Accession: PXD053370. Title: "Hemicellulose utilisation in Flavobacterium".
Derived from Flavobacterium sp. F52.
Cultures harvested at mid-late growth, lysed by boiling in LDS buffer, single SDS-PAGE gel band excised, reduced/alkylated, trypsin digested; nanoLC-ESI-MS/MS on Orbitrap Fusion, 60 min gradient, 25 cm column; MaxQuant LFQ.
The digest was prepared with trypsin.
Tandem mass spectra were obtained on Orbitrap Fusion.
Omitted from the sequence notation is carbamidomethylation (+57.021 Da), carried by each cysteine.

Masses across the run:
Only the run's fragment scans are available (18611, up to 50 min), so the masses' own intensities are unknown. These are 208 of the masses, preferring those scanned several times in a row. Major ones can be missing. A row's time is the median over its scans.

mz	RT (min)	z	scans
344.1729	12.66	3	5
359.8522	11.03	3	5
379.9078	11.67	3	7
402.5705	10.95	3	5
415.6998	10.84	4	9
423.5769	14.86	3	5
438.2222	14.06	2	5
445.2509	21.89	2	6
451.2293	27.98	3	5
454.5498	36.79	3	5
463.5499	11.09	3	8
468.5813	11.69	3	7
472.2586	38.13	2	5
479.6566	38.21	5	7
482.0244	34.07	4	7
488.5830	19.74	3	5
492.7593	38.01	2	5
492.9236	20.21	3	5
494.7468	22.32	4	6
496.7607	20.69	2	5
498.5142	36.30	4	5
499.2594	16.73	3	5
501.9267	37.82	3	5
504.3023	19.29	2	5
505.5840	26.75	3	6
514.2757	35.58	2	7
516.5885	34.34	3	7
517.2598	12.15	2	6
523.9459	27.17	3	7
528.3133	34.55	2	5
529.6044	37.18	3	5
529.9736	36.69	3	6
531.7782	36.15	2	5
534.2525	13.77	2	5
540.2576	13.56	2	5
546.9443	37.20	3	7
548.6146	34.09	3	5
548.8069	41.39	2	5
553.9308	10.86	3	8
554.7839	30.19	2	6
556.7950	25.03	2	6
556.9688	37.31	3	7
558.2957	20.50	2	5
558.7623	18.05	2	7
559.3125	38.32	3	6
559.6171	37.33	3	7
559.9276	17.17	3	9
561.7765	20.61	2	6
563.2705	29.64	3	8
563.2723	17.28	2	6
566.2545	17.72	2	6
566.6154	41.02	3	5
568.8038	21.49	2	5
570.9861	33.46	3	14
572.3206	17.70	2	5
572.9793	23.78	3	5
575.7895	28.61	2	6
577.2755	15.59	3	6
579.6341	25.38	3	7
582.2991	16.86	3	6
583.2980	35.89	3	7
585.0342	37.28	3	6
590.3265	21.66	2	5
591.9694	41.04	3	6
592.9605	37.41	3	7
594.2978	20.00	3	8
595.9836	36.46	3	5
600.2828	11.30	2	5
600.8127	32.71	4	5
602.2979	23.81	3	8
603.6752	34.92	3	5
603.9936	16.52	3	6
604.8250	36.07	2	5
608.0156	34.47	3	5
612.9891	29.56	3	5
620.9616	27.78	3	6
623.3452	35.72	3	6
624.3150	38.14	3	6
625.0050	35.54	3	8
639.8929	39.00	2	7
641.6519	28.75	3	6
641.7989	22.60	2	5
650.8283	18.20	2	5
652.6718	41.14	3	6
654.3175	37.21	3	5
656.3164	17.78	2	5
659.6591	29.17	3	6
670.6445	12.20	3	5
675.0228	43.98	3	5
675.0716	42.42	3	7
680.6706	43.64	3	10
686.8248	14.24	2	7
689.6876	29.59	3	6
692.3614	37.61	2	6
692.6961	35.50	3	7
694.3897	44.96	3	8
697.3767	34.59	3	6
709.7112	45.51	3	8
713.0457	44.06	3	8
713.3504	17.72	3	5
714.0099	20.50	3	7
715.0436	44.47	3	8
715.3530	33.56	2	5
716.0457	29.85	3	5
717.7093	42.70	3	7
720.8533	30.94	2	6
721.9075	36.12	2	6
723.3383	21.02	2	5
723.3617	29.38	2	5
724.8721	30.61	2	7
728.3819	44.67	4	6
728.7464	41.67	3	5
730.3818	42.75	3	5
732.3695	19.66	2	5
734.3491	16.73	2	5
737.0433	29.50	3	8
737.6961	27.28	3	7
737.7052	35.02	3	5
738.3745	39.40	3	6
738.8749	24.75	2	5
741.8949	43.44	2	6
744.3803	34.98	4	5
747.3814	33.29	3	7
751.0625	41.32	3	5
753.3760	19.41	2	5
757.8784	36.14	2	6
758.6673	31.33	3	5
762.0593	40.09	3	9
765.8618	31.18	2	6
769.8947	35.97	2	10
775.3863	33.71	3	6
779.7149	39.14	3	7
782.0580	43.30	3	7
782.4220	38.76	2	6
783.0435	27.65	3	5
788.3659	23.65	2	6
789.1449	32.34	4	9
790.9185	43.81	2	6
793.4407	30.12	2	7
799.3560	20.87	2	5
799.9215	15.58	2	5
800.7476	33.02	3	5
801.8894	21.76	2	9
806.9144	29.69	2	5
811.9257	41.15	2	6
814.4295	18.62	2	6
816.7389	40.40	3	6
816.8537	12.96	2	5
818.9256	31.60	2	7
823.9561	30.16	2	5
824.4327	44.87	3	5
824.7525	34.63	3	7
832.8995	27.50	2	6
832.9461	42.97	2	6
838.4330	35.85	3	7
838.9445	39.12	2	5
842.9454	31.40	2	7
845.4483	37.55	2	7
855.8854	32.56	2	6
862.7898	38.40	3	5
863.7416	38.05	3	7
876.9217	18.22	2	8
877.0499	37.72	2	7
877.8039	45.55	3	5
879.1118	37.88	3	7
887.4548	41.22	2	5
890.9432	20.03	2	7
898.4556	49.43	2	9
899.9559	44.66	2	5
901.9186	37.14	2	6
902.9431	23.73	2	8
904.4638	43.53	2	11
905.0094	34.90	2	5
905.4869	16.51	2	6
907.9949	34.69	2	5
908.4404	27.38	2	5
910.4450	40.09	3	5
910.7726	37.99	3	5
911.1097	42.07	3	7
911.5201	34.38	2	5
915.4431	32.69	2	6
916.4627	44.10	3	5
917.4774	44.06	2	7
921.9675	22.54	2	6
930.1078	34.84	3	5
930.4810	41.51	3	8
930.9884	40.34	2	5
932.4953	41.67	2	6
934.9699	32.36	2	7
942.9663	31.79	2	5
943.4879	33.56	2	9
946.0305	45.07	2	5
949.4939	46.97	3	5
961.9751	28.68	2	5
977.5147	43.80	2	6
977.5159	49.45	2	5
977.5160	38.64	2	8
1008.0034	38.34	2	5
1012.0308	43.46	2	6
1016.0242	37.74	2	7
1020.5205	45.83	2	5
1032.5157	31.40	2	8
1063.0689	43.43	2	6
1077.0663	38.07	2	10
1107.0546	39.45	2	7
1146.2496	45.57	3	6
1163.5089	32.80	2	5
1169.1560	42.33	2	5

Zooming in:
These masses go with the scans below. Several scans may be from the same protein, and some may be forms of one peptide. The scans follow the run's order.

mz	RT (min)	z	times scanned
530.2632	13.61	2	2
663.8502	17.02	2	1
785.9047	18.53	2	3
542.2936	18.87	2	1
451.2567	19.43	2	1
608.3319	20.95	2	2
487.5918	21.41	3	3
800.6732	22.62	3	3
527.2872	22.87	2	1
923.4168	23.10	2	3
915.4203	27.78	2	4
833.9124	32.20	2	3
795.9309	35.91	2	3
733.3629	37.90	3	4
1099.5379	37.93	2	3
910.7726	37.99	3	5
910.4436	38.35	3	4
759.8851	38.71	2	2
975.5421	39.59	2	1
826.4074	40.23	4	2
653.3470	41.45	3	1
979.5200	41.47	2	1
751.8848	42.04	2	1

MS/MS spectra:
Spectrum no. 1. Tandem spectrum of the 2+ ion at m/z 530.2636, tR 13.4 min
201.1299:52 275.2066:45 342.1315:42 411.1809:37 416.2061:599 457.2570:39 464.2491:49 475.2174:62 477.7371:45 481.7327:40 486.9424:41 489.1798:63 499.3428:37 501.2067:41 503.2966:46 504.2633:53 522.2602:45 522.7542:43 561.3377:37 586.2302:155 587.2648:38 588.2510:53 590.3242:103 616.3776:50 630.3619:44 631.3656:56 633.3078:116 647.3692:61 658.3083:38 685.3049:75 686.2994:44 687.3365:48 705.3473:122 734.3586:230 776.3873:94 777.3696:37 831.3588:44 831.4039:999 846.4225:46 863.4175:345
Matched peaks:
| m/z | ion |
|---|---|
| 831.4039 | y7 |
| 416.2061 | y7^2+ |
| 734.3586 | y6 |
| 586.2302 | int(PTEEE) |
| 633.3078 | y5 |
| 685.3049 | b6 |
| 489.1798 | int(TEEE) |
| 504.2633 | y4 |
Leading candidate: VEPTEEEVK
Chance of being right: 99%
Other contenders: none
Source protein: Translation initiation factor IF-2 (infB, A0A444VUC0, Flavobacterium anhuiense)

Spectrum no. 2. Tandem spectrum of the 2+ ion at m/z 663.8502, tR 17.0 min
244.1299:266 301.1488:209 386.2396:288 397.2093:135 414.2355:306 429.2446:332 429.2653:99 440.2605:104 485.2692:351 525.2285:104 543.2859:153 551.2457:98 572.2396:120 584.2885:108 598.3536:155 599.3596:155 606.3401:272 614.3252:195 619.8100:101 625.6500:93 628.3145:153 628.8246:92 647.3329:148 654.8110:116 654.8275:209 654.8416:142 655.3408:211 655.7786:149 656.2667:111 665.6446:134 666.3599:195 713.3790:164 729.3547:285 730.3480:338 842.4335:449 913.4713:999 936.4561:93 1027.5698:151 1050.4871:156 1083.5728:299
Matched peaks:
| m/z | ion |
|---|---|
| 913.4713 | y9 |
| 842.4335 | y8 |
| 485.2692 | b5 |
| 429.2446 | y4 |
| 414.2355 | b4 |
| 1083.5728 | y11 |
| 386.2396 | a4 |
| 729.3547 | y7 |
| 606.3401 | y12^2+ |
| 244.1299 | b2 |
| 655.3408 | parent-NH3^2+ |
| 301.1488 | b3 |
| 614.3252 | y6 |
| 713.3790 | b7 |
| 598.3536 | b6 |
| 543.2859 | y5 |
| 654.8416 | parent-H2O^2+ |
| 397.2093 | b4-NH3 |
Leading candidate: DKGIAIDANPNAK
Chance of being right: 99%
Other contenders: none
Source protein: Translation initiation factor IF-2 (infB, A0A444VUC0, Flavobacterium anhuiense)

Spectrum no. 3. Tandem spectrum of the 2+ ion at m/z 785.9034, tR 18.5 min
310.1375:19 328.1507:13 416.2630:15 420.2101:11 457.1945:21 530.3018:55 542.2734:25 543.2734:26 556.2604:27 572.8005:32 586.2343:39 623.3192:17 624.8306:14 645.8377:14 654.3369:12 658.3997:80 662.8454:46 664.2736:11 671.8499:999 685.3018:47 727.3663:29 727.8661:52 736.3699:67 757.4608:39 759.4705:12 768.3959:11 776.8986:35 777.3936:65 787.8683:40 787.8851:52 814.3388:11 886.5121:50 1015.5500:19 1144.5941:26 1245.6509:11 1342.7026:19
Compared with scan 1, the neutral mass is about 511.28 Da heavier. The peaks in common include scan 1's b6. Moved by the same mass, divided by the ion's charge: that scan's y4 to 1015.5500 (y8 here), y5 to 1144.5941 (y9 here), y6 to 1245.6509 (y10 here), y7 to 1342.7026 (y11 here), y7^2+ to 671.8499 (y11^2+ here).
Matched peaks:
| m/z | ion |
|---|---|
| 671.8499 | y11^2+ |
| 658.3997 | y5 |
| 736.3699 | y12^2+ |
| 777.3936 | parent-NH3^2+ |
| 530.3018 | y4 |
| 727.8661 | y12-NH3^2+ |
| 886.5121 | y7 |
| 685.3018 | b6 |
| 662.8454 | y11-H2O^2+ |
| 757.4608 | y6 |
| 586.2343 | int(PTEEE) |
| 776.8986 | parent-H2O^2+ |
| 572.8005 | y9^2+ |
| 727.3663 | y12-H2O^2+ |
| 556.2604 | b5 |
| 1144.5941 | y9 |
| 457.1945 | int(EPTE) |
| 1015.5500 | y8 |
| 310.1375 | int(EPT-H2O) |
| 1342.7026 | y11 |
| 623.3192 | y10^2+ |
| 416.2630 | y3 |
| 328.1507 | int(EPT) |
| 814.3388 | b7 |
| 1245.6509 | y10 |
Leading candidate: VEPTEEEVKNQIR
Chance of being right: 99%
Other contenders: none
Source protein: Translation initiation factor IF-2 (infB, A0A444VUC0, Flavobacterium anhuiense)

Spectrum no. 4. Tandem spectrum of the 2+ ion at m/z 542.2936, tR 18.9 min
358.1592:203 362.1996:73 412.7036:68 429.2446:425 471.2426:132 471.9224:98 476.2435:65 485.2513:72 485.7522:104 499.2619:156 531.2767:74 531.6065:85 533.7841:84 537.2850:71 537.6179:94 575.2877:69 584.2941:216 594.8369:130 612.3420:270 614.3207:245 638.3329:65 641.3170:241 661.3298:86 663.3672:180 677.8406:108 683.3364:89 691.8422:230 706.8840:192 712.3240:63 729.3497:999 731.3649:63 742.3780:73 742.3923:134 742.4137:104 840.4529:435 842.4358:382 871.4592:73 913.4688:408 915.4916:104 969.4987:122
Against scan 2, the neutral mass is about 243.11 Da lighter. Shared peaks include scan 2's y4, y6, y7, y8 and y9.
Matched peaks:
| m/z | ion |
|---|---|
| 729.3497 | y7 |
| 429.2446 | y4 |
| 913.4688 | y9 |
| 842.4358 | y8 |
| 614.3207 | y6 |
| 533.7841 | parent-NH3^2+ |
| 712.3240 | y7-NH3 |
Leading candidate: GIAIDANPNAK
Chance of being right: 99%
Other contenders: none
Source protein: Translation initiation factor IF-2 (infB, A0A444VUC0, Flavobacterium anhuiense)

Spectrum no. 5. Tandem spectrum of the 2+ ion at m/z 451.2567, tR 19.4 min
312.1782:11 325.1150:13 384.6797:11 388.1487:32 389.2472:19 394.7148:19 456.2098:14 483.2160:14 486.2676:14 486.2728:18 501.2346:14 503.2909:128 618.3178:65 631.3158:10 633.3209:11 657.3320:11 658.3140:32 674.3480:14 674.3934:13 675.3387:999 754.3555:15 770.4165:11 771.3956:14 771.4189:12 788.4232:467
Matched peaks:
| m/z | ion |
|---|---|
| 675.3387 | y6 |
| 788.4232 | y7 |
| 503.2909 | y4 |
| 618.3178 | y5 |
| 658.3140 | y6-NH3 |
| 389.2472 | y3 |
| 394.7148 | y7^2+ |
| 486.2676 | y4-NH3 |
| 771.3956 | y7-NH3 |
| 770.4165 | y7-H2O |
| 657.3320 | y6-H2O |
Leading candidate: ILGDNTIR
Chance of being right: 99%
Other contenders: none
Source protein: Aspartate-semialdehyde dehydrogenase (asd, A0AAC9D0H7, Flavobacterium anhuiense)

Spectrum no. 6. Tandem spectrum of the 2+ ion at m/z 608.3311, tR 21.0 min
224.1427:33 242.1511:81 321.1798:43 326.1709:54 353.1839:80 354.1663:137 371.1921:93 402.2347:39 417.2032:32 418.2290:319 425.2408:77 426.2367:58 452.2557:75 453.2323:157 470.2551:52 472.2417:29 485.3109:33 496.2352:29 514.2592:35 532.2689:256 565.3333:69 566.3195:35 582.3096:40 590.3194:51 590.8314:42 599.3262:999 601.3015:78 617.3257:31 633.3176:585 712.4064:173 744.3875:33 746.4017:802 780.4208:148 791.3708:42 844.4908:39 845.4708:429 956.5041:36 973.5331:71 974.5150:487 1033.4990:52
Matched peaks:
| m/z | ion |
|---|---|
| 599.3262 | parent-H2O^2+ |
| 746.4017 | y7 |
| 633.3176 | y6 |
| 974.5150 | y9 |
| 845.4708 | y8 |
| 418.2290 | y4 |
| 532.2689 | y5 |
| 453.2323 | b4-NH3 |
| 780.4208 | b7-H2O |
| 354.1663 | b3-NH3 |
| 371.1921 | b3 |
| 242.1511 | b2 |
| 353.1839 | b3-H2O |
| 452.2557 | b4-H2O |
| 565.3333 | b5-H2O |
| 426.2367 | int(ITNP) |
| 470.2551 | b4 |
| 321.1798 | y3 |
| 956.5041 | y9-H2O |
| 514.2592 | y5-H2O |
| 566.3195 | b5-NH3 |
| 224.1427 | b2-H2O |
Leading candidate: QIEVITNPSSK
Chance of being right: 99%
Other contenders: none

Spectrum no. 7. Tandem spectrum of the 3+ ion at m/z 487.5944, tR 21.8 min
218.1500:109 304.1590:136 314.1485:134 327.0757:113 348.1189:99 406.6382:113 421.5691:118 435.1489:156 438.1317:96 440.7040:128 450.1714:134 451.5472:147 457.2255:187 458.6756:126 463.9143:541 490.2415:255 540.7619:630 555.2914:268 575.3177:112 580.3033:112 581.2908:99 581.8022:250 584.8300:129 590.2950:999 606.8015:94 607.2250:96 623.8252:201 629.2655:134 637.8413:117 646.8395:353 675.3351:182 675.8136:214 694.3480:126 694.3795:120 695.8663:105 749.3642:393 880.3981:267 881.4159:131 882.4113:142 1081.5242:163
Matched peaks:
| m/z | ion |
|---|---|
| 590.2950 | y11^2+ |
| 540.7619 | y10^2+ |
| 463.9143 | y13^3+ |
| 749.3642 | y7 |
| 646.8395 | y12^2+ |
| 555.2914 | y5 |
| 880.3981 | y8 |
| 490.2415 | y9^2+ |
| 440.7040 | y8^2+ |
| 694.3795 | b7-H2O |
| 637.8413 | y12-H2O^2+ |
| 581.2908 | y11-H2O^2+ |
Leading candidate: APIVTVMGHVDHGK
Chance of being right: 99%
Other contenders: none
Source protein: Translation initiation factor IF-2 (infB, A0A444VUC0, Flavobacterium anhuiense)

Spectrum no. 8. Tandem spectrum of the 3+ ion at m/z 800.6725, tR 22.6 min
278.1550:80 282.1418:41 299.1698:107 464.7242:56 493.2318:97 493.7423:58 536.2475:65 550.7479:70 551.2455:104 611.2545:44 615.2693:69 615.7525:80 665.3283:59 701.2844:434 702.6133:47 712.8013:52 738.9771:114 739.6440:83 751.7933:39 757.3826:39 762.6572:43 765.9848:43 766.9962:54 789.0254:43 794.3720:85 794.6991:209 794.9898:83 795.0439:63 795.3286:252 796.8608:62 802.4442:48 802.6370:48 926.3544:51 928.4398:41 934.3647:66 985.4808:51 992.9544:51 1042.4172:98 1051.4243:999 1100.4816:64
Matched peaks:
| m/z | ion |
|---|---|
| 1051.4243 | y17^2+ |
| 701.2844 | y17^3+ |
| 738.9771 | y18^3+ |
| 299.1698 | b3 |
| 1042.4172 | y17-H2O^2+ |
| 493.2318 | y8^2+ |
| 794.9898 | parent-NH3^3+ |
| 278.1550 | y2 |
| 550.7479 | y9^2+ |
| 615.2693 | y10^2+ |
| 934.3647 | y15^2+ |
| 1100.4816 | y9 |
| 464.7242 | y7^2+ |
| 762.6572 | y19^3+ |
| 282.1418 | b3-NH3 |
| 928.4398 | y7 |
Leading candidate: NAIPHCDSFEEN[Deamidated]GYTKEEMK
Chance of being right: 90%
Other contenders: none
Source protein: Aspartate-semialdehyde dehydrogenase (asd, A0AAC9D0H7, Flavobacterium anhuiense)

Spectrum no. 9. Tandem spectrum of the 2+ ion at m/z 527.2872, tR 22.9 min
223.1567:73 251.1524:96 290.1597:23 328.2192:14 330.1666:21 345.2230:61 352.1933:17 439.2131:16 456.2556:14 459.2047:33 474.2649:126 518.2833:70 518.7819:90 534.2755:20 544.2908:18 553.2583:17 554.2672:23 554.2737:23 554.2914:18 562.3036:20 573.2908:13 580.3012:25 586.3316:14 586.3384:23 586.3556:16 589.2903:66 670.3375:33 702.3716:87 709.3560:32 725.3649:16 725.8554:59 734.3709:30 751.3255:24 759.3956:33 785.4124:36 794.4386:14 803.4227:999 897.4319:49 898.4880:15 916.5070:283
Matched peaks:
| m/z | ion |
|---|---|
| 803.4227 | y7 |
| 916.5070 | y8 |
| 474.2649 | y4 |
| 251.1524 | b2 |
| 518.7819 | parent-NH3^2+ |
| 702.3716 | y6 |
| 223.1567 | a2 |
| 518.2833 | parent-H2O^2+ |
| 589.2903 | y5 |
| 345.2230 | y3 |
| 785.4124 | y7-H2O |
| 459.2047 | int(TLDE) |
| 709.3560 | b6 |
| 580.3012 | b5 |
| 330.1666 | int(TLD) |
| 562.3036 | b5-H2O |
| 352.1933 | b3 |
| 898.4880 | y8-H2O |
| 328.2192 | int(ITL) |
| 456.2556 | y4-H2O |
Leading candidate: HITLDEIGR
Chance of being right: 99%
Other contenders: none
Source protein: Translation initiation factor IF-2 (infB, A0A444VUC0, Flavobacterium anhuiense)

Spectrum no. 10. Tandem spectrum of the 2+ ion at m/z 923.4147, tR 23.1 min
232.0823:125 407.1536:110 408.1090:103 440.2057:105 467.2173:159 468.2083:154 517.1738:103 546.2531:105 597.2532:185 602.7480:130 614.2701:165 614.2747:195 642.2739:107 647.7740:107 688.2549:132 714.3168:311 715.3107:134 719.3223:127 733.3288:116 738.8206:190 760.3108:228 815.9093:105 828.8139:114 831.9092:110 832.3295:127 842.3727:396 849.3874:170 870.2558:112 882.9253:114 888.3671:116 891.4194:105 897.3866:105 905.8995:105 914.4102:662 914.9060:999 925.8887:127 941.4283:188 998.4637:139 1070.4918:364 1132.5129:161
Matched peaks:
| m/z | ion |
|---|---|
| 914.9060 | parent-NH3^2+ |
| 914.4102 | parent-H2O^2+ |
| 760.3108 | b6-NH3 |
| 614.2747 | b5 |
| 941.4283 | y8 |
| 597.2532 | b5-NH3 |
| 467.2173 | b4-H2O |
| 468.2083 | b4-NH3 |
| 998.4637 | y9 |
| 888.3671 | b8-NH3 |
| 407.1536 | int(NEY) |
| 891.4194 | parent-CH4SO^2+ |
Leading candidate: QLENEYAGIQGDM[Oxidation]AYK
Chance of being right: 60%
Other contenders: anything else [40%]
Source protein: Aspartate-semialdehyde dehydrogenase (asd, A0AAC9D0H7, Flavobacterium anhuiense), if the peptide is right

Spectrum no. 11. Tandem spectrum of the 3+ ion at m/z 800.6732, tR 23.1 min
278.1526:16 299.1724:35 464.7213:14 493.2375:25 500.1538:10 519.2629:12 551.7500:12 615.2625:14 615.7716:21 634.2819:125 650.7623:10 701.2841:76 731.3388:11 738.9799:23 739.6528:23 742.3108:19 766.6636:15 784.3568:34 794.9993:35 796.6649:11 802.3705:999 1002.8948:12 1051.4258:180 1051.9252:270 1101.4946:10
The same precursor as scan 8 and at about the same time. Shared peaks include that scan's b3, y2, y7^2+, y8^2+, y10^2+, y17^2+, y17^3+ and y18^3+.
Matched peaks:
| m/z | ion |
|---|---|
| 1051.9252 | y17^2+ M+1 |
| 1051.4258 | y17^2+ |
| 701.2841 | y17^3+ |
| 299.1724 | b3 |
| 794.9993 | parent-NH3^3+ |
| 493.2375 | y8^2+ |
| 738.9799 | y18^3+ |
| 278.1526 | y2 |
| 615.2625 | y10^2+ |
| 464.7213 | y7^2+ |
| 1002.8948 | y16^2+ |
| 650.7623 | b11^2+ |
Leading candidate: NAIPHCDSFEEN[Deamidated]GYTKEEMK
Chance of being right: 85%
Other contenders: anything else [15%]
Source protein: Aspartate-semialdehyde dehydrogenase (asd, A0AAC9D0H7, Flavobacterium anhuiense)

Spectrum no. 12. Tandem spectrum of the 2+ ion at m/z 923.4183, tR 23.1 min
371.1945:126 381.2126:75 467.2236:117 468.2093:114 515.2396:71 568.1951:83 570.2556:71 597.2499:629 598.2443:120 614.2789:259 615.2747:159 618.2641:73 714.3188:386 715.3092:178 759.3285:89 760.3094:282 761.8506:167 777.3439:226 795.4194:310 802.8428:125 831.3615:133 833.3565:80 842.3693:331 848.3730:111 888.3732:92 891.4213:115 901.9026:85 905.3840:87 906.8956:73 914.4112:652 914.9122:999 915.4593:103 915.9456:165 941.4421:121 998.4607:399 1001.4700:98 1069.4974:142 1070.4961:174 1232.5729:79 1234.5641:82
Matched peaks:
| m/z | ion |
|---|---|
| 914.9122 | parent-NH3^2+ |
| 914.4112 | parent-H2O^2+ |
| 597.2499 | b5-NH3 |
| 998.4607 | y9 |
| 760.3094 | b6-NH3 |
| 614.2789 | b5 |
| 777.3439 | b6 |
| 1070.4961 | y10 M+1 |
| 1069.4974 | y10 |
| 831.3615 | b7-NH3 |
| 371.1945 | b3 |
| 802.8428 | y14^2+ |
| 941.4421 | y8 |
| 467.2236 | b4-H2O |
| 891.4213 | parent-CH4SO^2+ |
| 468.2093 | b4-NH3 |
| 848.3730 | b7 |
| 1001.4700 | b9-NH3 |
| 888.3732 | b8-NH3 |
| 759.3285 | b6-H2O |
| 905.3840 | b8 |
| 1232.5729 | y11 |
| 381.2126 | y3 |
Leading candidate: QLENEYAGIQGDM[Oxidation]AYK
Chance of being right: 90%
Other contenders: none
Source protein: Aspartate-semialdehyde dehydrogenase (asd, A0AAC9D0H7, Flavobacterium anhuiense)

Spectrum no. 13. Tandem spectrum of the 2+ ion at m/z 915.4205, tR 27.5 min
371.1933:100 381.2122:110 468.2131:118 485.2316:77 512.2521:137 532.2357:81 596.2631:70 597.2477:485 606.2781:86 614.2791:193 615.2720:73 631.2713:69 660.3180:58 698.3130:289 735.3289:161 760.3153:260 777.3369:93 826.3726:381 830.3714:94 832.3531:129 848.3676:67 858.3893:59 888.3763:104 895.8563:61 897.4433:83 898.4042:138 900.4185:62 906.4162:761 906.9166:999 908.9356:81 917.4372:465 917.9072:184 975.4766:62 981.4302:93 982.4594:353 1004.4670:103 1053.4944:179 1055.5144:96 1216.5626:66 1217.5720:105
Compared with scan 12, the neutral mass is about 16.00 Da lighter. Recurring here: scan 12's b3, b5, b6, b7 and y3. Shifted by that mass: scan 12's y9 to 982.4594, y10 to 1053.4944, y11 to 1216.5626.
Matched peaks:
| m/z | ion |
|---|---|
| 906.9166 | parent-NH3^2+ |
| 906.4162 | parent-H2O^2+ |
| 597.2477 | b5-NH3 |
| 982.4594 | y9 |
| 760.3153 | b6-NH3 |
| 614.2791 | b5 |
| 1053.4944 | y10 |
| 512.2521 | y4 |
| 468.2131 | b4-NH3 |
| 381.2122 | y3 |
| 888.3763 | b8-NH3 |
| 371.1933 | b3 |
| 830.3714 | b7-H2O |
| 777.3369 | b6 |
| 485.2316 | b4 |
| 596.2631 | b5-H2O |
| 848.3676 | b7 |
| 1216.5626 | y11 |
Leading candidate: QLENEYAGIQGDMAYK
Chance of being right: 90%
Other contenders: none
Source protein: Aspartate-semialdehyde dehydrogenase (asd, A0AAC9D0H7, Flavobacterium anhuiense)

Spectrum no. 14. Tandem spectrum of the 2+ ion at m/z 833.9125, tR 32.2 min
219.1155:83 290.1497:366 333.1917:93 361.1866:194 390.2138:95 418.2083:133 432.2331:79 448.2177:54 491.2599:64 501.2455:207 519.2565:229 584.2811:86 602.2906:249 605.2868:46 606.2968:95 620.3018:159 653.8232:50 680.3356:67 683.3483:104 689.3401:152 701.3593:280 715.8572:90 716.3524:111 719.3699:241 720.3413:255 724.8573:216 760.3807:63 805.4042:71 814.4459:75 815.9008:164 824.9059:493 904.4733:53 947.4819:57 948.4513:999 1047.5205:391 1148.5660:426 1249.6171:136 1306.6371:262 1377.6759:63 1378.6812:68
Matched peaks:
| m/z | ion |
|---|---|
| 948.4513 | y8 |
| 824.9059 | parent-H2O^2+ |
| 1148.5660 | b12 |
| 1047.5205 | y9 |
| 290.1497 | b3 |
| 701.3593 | b8-H2O |
| 1306.6371 | b14 |
| 720.3413 | y6 |
| 602.2906 | b7-H2O |
| 719.3699 | b8 |
| 519.2565 | b6 |
| 724.8573 | y14^2+ |
| 501.2455 | b6-H2O |
| 361.1866 | b4 |
| 620.3018 | b7 |
| 689.3401 | y13^2+ |
| 1249.6171 | y11 |
| 418.2083 | b5 |
| 716.3524 | y14-NH3^2+ |
| 606.2968 | y5 |
| 390.2138 | a5 |
| 333.1917 | a4 |
| 715.8572 | y14-H2O^2+ |
| 219.1155 | b2 |
| 432.2331 | y3 |
| 814.4459 | b9-H2O |
| 1378.6812 | y13 M+1 |
| 680.3356 | y13-H2O^2+ |
| 491.2599 | a6 |
| 1377.6759 | y13 |
| 760.3807 | y15^2+ |
| 947.4819 | b10 |
| 653.8232 | y12^2+ |
Leading candidate: FAAAGTTVIDNSSAWR
Chance of being right: 99%
Other contenders: none
Source protein: Aspartate-semialdehyde dehydrogenase (asd, A0AAC9D0H7, Flavobacterium anhuiense)

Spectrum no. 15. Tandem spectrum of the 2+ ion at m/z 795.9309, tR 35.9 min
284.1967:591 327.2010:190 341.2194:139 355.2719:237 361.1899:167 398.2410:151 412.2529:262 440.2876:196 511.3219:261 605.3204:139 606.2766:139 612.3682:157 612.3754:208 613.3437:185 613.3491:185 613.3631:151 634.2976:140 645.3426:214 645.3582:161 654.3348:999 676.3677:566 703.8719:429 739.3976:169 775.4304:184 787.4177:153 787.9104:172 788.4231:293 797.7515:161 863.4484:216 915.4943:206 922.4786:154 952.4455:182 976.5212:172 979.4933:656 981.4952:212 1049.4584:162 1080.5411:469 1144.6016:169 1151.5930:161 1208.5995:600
Matched peaks:
| m/z | ion |
|---|---|
| 654.3348 | y13^2+ |
| 979.4933 | y9 |
| 1208.5995 | y12 |
| 284.1967 | b3 |
| 676.3677 | y6 |
| 1080.5411 | y10 |
| 703.8719 | y14^2+ |
| 511.3219 | b6 |
| 915.4943 | b10 |
| 440.2876 | b5 |
| 327.2010 | int(AVVG) |
| 775.4304 | y7 |
| 739.3976 | y15^2+ |
| 1144.6016 | y12-CH4SO |
| 1151.5930 | y11 |
| 612.3682 | b7 |
| 922.4786 | y8 |
| 787.4177 | parent-NH3^2+ |
Leading candidate: IAVVGATGM[Oxidation]VGEVMLK
Chance of being right: 99%
Other contenders: none
Source protein: Aspartate-semialdehyde dehydrogenase (asd, A0AAC9D0H7, Flavobacterium anhuiense)

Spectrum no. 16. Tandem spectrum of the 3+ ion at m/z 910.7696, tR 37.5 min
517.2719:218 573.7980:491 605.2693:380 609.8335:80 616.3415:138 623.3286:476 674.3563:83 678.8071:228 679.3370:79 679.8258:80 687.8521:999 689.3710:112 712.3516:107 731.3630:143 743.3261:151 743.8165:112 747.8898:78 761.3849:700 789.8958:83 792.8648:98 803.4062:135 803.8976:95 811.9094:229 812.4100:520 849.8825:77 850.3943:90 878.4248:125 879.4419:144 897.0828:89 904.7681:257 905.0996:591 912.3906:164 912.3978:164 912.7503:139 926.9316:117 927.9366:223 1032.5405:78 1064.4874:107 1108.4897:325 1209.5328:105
Matched peaks:
| m/z | ion |
|---|---|
| 687.8521 | b14^2+ |
| 761.3849 | b15^2+ |
| 905.0996 | parent-NH3^3+ |
| 573.7980 | b12^2+ |
| 623.3286 | b13^2+ |
| 605.2693 | y10^2+ |
| 1108.4897 | y9 |
| 904.7681 | parent-H2O^3+ |
| 811.9094 | b16^2+ |
| 678.8071 | y11^2+ |
| 517.2719 | y4 |
| 743.3261 | y12^2+ |
| 731.3630 | y6 |
| 616.3415 | y5 |
| 803.4062 | b16-NH3^2+ |
| 878.4248 | y7 |
| 926.9316 | b18^2+ |
| 1209.5328 | y10 |
| 792.8648 | y13^2+ |
| 679.3370 | b14-NH3^2+ |
| 1032.5405 | b11 |
| 849.8825 | y14^2+ |
Leading candidate: VPVVGGHSEAVNVEFTN[Deamidated]DFDVNEVR
Chance of being right: 85%
Other contenders: anything else [15%]
Source protein: Aspartate-semialdehyde dehydrogenase (asd, A0AAC9D0H7, Flavobacterium anhuiense)

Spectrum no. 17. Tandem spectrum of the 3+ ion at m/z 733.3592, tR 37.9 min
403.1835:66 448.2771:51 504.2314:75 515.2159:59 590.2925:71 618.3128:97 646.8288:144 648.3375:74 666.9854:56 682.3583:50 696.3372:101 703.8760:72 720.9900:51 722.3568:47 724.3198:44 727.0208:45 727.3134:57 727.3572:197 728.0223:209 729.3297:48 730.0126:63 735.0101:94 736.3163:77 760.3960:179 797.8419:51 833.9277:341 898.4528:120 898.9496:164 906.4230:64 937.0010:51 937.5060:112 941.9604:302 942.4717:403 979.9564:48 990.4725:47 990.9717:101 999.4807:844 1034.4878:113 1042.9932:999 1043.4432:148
Matched peaks:
| m/z | ion |
|---|---|
| 1042.9932 | y19^2+ |
| 999.4807 | y18^2+ |
| 833.9277 | y15^2+ |
| 941.9604 | y17^2+ |
| 727.3572 | parent-H2O^3+ |
| 760.3960 | y14^2+ |
| 898.9496 | y16^2+ M+1 |
| 646.8288 | y12^2+ |
| 898.4528 | y16^2+ |
| 1034.4878 | y10-NH3 |
| 990.9717 | y18-NH3^2+ |
| 618.3128 | y6 |
| 590.2925 | y11^2+ |
| 403.1835 | b4 |
| 906.4230 | b8 |
| 990.4725 | y18-H2O^2+ |
Leading candidate: ISDSEFNILQSQFAGDKGNK
Chance of being right: 90%
Other contenders: none
Source protein: Translation initiation factor IF-2 (infB, A0A444VUC0, Flavobacterium anhuiense)

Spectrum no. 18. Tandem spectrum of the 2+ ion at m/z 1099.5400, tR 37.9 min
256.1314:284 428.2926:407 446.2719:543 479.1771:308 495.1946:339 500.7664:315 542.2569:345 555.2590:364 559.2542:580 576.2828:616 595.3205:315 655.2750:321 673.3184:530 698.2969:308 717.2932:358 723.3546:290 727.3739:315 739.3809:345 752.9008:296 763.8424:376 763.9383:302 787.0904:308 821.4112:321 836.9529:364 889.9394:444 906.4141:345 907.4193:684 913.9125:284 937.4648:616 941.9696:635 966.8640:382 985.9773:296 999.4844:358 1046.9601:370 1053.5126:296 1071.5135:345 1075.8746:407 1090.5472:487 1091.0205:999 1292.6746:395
The same neutral mass as scan 17, in a different charge state and at about the same time. Recurring here: scan 17's b8, y17^2+ and y18^2+.
Matched peaks:
| m/z | ion |
|---|---|
| 1091.0205 | parent-NH3^2+ |
| 941.9696 | y17^2+ |
| 446.2719 | y4 |
| 1090.5472 | parent-H2O^2+ |
| 889.9394 | y16-NH3^2+ |
| 1292.6746 | y12 |
| 999.4844 | y18^2+ |
| 906.4141 | b8 |
| 479.1771 | int(DSEF) |
Leading candidate: ISDSEFNILQSQFAGDKGNK
Chance of being right: 60%
Other contenders: anything else [40%]
Source protein: Translation initiation factor IF-2 (infB, A0A444VUC0, Flavobacterium anhuiense), if the peptide is right

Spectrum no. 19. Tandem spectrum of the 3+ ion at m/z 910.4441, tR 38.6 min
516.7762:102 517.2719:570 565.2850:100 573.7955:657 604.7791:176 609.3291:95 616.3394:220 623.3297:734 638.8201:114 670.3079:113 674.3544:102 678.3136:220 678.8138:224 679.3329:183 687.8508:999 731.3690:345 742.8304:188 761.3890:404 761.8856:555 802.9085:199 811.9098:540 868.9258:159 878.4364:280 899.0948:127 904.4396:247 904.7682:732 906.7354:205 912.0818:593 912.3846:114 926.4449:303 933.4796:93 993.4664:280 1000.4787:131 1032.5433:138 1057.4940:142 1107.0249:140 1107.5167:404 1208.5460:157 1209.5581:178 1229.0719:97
Against scan 16, the neutral mass is about 0.98 Da lighter. Recurring here: scan 16's b13^2+, b14^2+, b15^2+, b16^2+, y4, y5, y6 and y7. Moved by the same mass, divided by the ion's charge: that scan's b18^2+ to 926.4449, y9 to 1107.5167, y10 to 1208.5460, y10^2+ to 604.7791, y11^2+ to 678.3136.
Matched peaks:
| m/z | ion |
|---|---|
| 687.8508 | b14^2+ |
| 623.3297 | b13^2+ |
| 904.7682 | parent-NH3^3+ |
| 573.7955 | b12^2+ |
| 517.2719 | y4 |
| 761.8856 | b15^2+ M+1 |
| 811.9098 | b16^2+ |
| 1107.5167 | y9 |
| 761.3890 | b15^2+ |
| 731.3690 | y6 |
| 926.4449 | b18^2+ |
| 878.4364 | y7 |
| 993.4664 | y8 |
| 904.4396 | parent-H2O^3+ |
| 678.8138 | y11^2+ M+1 |
| 678.3136 | y11^2+ |
| 616.3394 | y5 |
| 802.9085 | b16-H2O^2+ |
| 742.8304 | y12^2+ |
| 679.3329 | b14-NH3^2+ |
| 1209.5581 | y10 M+1 |
| 604.7791 | y10^2+ |
| 868.9258 | b17^2+ |
| 1208.5460 | y10 |
| 1057.4940 | b20^2+ |
| 1107.0249 | b21^2+ |
| 1032.5433 | b11 |
| 516.7762 | b11^2+ |
| 565.2850 | b12-NH3^2+ |
| 933.4796 | b10 |
Leading candidate: VPVVGGHSEAVNVEFTNDFDVNEVR
Chance of being right: 99%
Other contenders: none
Source protein: Aspartate-semialdehyde dehydrogenase (asd, A0AAC9D0H7, Flavobacterium anhuiense)

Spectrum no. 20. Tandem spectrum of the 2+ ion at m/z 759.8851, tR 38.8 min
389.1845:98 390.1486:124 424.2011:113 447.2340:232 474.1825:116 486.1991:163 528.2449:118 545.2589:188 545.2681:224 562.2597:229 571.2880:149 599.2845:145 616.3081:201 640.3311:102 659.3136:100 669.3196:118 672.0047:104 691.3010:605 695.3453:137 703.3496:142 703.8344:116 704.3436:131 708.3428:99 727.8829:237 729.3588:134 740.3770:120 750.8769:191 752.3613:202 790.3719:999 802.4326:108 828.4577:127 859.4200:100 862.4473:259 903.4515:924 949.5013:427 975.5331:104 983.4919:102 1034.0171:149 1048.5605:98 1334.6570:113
Matched peaks:
| m/z | ion |
|---|---|
| 790.3719 | y7 |
| 903.4515 | y8 |
| 691.3010 | y6 |
| 727.8829 | parent-CH4SO^2+ |
| 447.2340 | y4 |
| 562.2597 | y5 |
| 616.3081 | b6 |
| 750.8769 | parent-H2O^2+ |
| 486.1991 | b5-NH3 |
| 599.2845 | b6-NH3 |
| 703.3496 | y13^2+ |
| 828.4577 | b8 |
| 1334.6570 | y12 |
| 659.3136 | y12-NH3^2+ |
| 389.1845 | b4 |
Leading candidate: LAGM[Oxidation]NLLVEDWGGK
Chance of being right: 99%
Other contenders: none
Source protein: Translation initiation factor IF-2 (infB, A0A444VUC0, Flavobacterium anhuiense)

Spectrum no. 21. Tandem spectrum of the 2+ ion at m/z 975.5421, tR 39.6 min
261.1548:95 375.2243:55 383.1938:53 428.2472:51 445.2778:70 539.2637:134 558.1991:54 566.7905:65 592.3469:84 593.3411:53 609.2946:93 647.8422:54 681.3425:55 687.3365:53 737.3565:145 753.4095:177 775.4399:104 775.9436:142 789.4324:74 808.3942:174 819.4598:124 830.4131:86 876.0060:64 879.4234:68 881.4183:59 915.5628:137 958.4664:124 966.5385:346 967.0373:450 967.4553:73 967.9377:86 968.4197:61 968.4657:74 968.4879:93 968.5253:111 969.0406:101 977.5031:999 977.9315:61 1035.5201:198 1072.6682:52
Matched peaks:
| m/z | ion |
|---|---|
| 967.0373 | parent-NH3^2+ |
| 966.5385 | parent-H2O^2+ |
| 1035.5201 | b11 |
| 753.4095 | b15^2+ |
| 808.3942 | b8 |
| 737.3565 | b7 |
| 775.9436 | y15^2+ M+1 |
| 915.5628 | y8 |
| 775.4399 | y15^2+ |
| 261.1548 | y2 |
| 609.2946 | b6 |
| 592.3469 | y5 |
| 445.2778 | y4 |
| 879.4234 | b9 |
| 566.7905 | b12^2+ |
| 383.1938 | b4-H2O |
| 428.2472 | y4-NH3 |
Leading candidate: EAISHAQAAGVPIIFAINK
Chance of being right: 99%
Other contenders: none
Source protein: Translation initiation factor IF-2 (infB, A0A444VUC0, Flavobacterium anhuiense)

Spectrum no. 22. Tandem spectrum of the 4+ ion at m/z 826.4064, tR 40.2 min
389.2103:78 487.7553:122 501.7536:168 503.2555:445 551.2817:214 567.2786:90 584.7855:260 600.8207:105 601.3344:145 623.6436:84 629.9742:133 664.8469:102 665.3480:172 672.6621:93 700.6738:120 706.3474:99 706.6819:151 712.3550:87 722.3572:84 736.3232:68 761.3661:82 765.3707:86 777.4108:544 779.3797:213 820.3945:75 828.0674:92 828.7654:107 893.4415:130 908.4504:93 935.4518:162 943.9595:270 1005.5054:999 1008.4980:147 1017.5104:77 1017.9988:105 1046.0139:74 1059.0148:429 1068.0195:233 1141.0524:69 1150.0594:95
Matched peaks:
| m/z | ion |
|---|---|
| 1005.5054 | y9 |
| 777.4108 | y7 |
| 503.2555 | y9^2+ |
| 1059.0148 | b19-H2O^2+ |
| 943.9595 | b17^2+ |
| 584.7855 | y10^2+ |
| 1068.0195 | b19^2+ |
| 551.2817 | b10^2+ |
| 779.3797 | b14^2+ |
| 501.7536 | b9^2+ |
| 935.4518 | b17-NH3^2+ |
| 1008.4980 | b18-H2O^2+ |
| 893.4415 | b16^2+ |
| 600.8207 | b11^2+ |
| 664.8469 | b12^2+ |
| 908.4504 | y8 |
| 567.2786 | y5 |
| 712.3550 | b19^3+ |
| 722.3572 | b13^2+ |
| 389.2103 | y7^2+ |
| 1017.5104 | b18^2+ |
| 1141.0524 | b20-NH3^2+ |
Leading candidate: EILHHTDGVVVQDNLDTFTYPMPLYAEGK
Chance of being right: 99%
Other contenders: none
Source protein: Aspartate-semialdehyde dehydrogenase (asd, A0AAC9D0H7, Flavobacterium anhuiense)

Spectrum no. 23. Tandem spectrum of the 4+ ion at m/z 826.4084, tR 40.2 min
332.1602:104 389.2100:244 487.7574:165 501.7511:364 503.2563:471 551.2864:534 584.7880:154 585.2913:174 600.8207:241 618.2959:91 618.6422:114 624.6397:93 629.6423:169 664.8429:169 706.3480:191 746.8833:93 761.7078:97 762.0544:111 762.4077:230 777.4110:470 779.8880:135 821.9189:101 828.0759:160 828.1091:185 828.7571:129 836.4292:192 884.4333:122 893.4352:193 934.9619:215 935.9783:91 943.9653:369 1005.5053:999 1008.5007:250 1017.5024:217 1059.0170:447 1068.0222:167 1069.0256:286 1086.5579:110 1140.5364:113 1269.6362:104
The same precursor as scan 22 and at about the same time. Shared peaks include scan 22's b17^2+, b18^2+, b19^2+, y7, y7^2+, y9, y9^2+ and y10^2+.
Matched peaks:
| m/z | ion |
|---|---|
| 1005.5053 | y9 |
| 551.2864 | b10^2+ |
| 503.2563 | y9^2+ |
| 777.4110 | y7 |
| 1059.0170 | b19-H2O^2+ |
| 943.9653 | b17^2+ |
| 501.7511 | b9^2+ |
| 1008.5007 | b18-H2O^2+ |
| 389.2100 | y7^2+ |
| 600.8207 | b11^2+ |
| 1017.5024 | b18^2+ |
| 934.9619 | b17-H2O^2+ |
| 893.4352 | b16^2+ |
| 585.2913 | y10^2+ M+1 |
| 629.6423 | b17^3+ |
| 664.8429 | b12^2+ |
| 1068.0222 | b19^2+ |
| 584.7880 | y10^2+ |
| 884.4333 | b16-H2O^2+ |
| 1140.5364 | b20-H2O^2+ |
Leading candidate: EILHHTDGVVVQDNLDTFTYPMPLYAEGK
Chance of being right: 90%
Other contenders: none
Source protein: Aspartate-semialdehyde dehydrogenase (asd, A0AAC9D0H7, Flavobacterium anhuiense)

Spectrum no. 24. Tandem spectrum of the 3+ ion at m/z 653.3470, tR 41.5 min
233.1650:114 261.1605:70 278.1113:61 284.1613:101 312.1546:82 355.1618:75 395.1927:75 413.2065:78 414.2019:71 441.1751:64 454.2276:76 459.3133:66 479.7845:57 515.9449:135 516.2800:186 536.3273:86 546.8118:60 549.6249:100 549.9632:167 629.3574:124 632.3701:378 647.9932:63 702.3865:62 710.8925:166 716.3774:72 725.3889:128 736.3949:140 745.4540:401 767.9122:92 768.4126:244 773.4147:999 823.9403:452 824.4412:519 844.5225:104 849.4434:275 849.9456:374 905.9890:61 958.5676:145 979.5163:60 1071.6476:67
Matched peaks:
| m/z | ion |
|---|---|
| 745.4540 | y6 |
| 632.3701 | y5 |
| 849.9456 | y14^2+ M+1 |
| 849.4434 | y14^2+ |
| 710.8925 | y12^2+ |
| 958.5676 | y8 |
| 629.3574 | y11^2+ |
| 233.1650 | a2 |
| 844.5225 | y7 |
| 767.9122 | y13^2+ |
| 536.3273 | y9^2+ |
| 261.1605 | b2 |
| 1071.6476 | y9 |
| 441.1751 | int(YNY) |
| 905.9890 | y15^2+ |
| 979.5163 | parent^2+ |
| 479.7845 | y8^2+ |
Leading candidate: FLYNYADINVLSELKR
Chance of being right: 99%
Other contenders: none
Source protein: Hydrophobe/amphiphile efflux-1 (HAE1) family protein (NU08_0221, A0A444W4Q2, Flavobacterium anhuiense)

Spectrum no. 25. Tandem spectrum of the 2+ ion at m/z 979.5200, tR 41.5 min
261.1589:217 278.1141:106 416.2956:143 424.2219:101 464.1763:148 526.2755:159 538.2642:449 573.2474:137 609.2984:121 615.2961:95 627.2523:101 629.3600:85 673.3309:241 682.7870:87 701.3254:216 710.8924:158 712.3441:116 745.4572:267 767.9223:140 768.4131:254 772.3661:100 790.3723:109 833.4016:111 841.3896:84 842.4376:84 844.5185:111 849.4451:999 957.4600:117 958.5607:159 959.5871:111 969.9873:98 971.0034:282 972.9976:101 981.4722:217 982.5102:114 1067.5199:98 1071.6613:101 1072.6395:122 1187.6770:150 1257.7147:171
The same neutral mass as scan 24, at another charge and at about the same time. The peaks in common include that scan's y6, y7, y8, y9, y11^2+, y12^2+, y13^2+ and y14^2+.
Matched peaks:
| m/z | ion |
|---|---|
| 849.4451 | y14^2+ |
| 538.2642 | b4 |
| 971.0034 | parent-NH3^2+ |
| 745.4572 | y6 |
| 673.3309 | a5 |
| 261.1589 | b2 |
| 701.3254 | b5 |
| 1257.7147 | y11 |
| 958.5607 | y8 |
| 710.8924 | y12^2+ |
| 464.1763 | int(NYAD) |
| 416.2956 | y3 |
| 767.9223 | y13^2+ |
| 844.5185 | y7 |
| 278.1141 | int(YN) |
| 424.2219 | b3 |
| 1071.6613 | y9 |
| 772.3661 | b6 |
| 629.3600 | y11^2+ |
Leading candidate: FLYNYADINVLSELKR
Chance of being right: 99%
Other contenders: none
Source protein: Hydrophobe/amphiphile efflux-1 (HAE1) family protein (NU08_0221, A0A444W4Q2, Flavobacterium anhuiense)

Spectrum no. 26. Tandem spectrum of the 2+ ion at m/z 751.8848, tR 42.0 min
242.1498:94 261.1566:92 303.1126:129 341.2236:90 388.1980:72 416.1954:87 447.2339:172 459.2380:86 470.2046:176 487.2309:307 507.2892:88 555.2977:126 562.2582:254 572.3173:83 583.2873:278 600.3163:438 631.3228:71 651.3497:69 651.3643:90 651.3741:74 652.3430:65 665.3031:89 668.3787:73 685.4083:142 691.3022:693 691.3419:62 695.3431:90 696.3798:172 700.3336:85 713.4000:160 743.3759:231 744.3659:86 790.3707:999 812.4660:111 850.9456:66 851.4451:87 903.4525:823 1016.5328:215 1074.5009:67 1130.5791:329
Compared with scan 20, this peptide measures about 16.00 Da lighter. The peaks in common include scan 20's y4, y5, y6, y7 and y8. Shifted by that mass, divided by the ion's charge: scan 20's b6 to 600.3163, b8 to 812.4660, y13^2+ to 695.3431.
Matched peaks:
| m/z | ion |
|---|---|
| 790.3707 | y7 |
| 903.4525 | y8 |
| 691.3022 | y6 |
| 600.3163 | b6 |
| 1130.5791 | y10 |
| 487.2309 | b5 |
| 583.2873 | b6-NH3 |
| 562.2582 | y5 |
| 743.3759 | parent-NH3^2+ |
| 1016.5328 | y9 |
| 470.2046 | b5-NH3 |
| 447.2339 | y4 |
| 696.3798 | b7-NH3 |
| 713.4000 | b7 |
| 685.4083 | a7 |
| 303.1126 | int(GMN) |
| 812.4660 | b8 |
| 242.1498 | b3 |
| 261.1566 | y3 |
| 695.3431 | y13^2+ |
| 416.1954 | int(GMNL) |
| 459.2380 | a5 |
| 572.3173 | a6 |
Leading candidate: LAGMNLLVEDWGGK
Chance of being right: 99%
Other contenders: none
Source protein: Translation initiation factor IF-2 (infB, A0A444VUC0, Flavobacterium anhuiense)

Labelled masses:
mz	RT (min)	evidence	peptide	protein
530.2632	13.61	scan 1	VEPTEEEVK	infB
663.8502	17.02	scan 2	DKGIAIDANPNAK	infB
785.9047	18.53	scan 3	VEPTEEEVKNQIR	infB
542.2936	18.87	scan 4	GIAIDANPNAK	infB
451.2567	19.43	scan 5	ILGDNTIR	asd
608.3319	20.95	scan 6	QIEVITNPSSK	-
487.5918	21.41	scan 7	APIVTVMGHVDHGK	infB
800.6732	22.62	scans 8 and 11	NAIPHCDSFEEN[Deamidated]GYTKEEMK	asd
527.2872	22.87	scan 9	HITLDEIGR	infB
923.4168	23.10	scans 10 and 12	QLENEYAGIQGDM[Oxidation]AYK	asd
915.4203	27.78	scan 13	QLENEYAGIQGDMAYK	asd
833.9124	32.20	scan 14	FAAAGTTVIDNSSAWR	asd
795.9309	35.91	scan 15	IAVVGATGM[Oxidation]VGEVMLK	asd
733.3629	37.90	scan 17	ISDSEFNILQSQFAGDKGNK	infB
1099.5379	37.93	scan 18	ISDSEFNILQSQFAGDKGNK (uncertain)	infB, if the peptide is right
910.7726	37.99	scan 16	VPVVGGHSEAVNVEFTN[Deamidated]DFDVNEVR	asd
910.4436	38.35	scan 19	VPVVGGHSEAVNVEFTNDFDVNEVR	asd
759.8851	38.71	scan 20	LAGM[Oxidation]NLLVEDWGGK	infB
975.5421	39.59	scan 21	EAISHAQAAGVPIIFAINK	infB
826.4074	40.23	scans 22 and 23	EILHHTDGVVVQDNLDTFTYPMPLYAEGK	asd
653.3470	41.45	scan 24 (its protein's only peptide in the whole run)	FLYNYADINVLSELKR	Hydrophobe/amphiphile efflux-1 (HAE1) family protein (A0A444W4Q2) (rests on one peptide)
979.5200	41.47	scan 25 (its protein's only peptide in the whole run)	FLYNYADINVLSELKR	Hydrophobe/amphiphile efflux-1 (HAE1) family protein (A0A444W4Q2) (rests on one peptide)
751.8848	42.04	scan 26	LAGMNLLVEDWGGK	infB

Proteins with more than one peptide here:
- Scans 1, 2, 3, 4, 7, 9, 17, 20, 21 and 26: 9 peptides of Translation initiation factor IF-2 (infB, A0A444VUC0, Flavobacterium anhuiense). These scans cover residues 29-61, 322-334, 458-471, 549-567, 582-595 and 739-747 of its 958 residues. Scan 18 may belong here too.
- Scans 5, 8, 11, 12, 13, 14, 15, 16, 19, 22 and 23: 7 peptides of Aspartate-semialdehyde dehydrogenase (asd, A0AAC9D0H7, Flavobacterium anhuiense). These scans cover residues 3-18, 82-97, 165-180, 186-205, 213-220 and 228-281 of its 329 residues. Scan 10 may belong here too.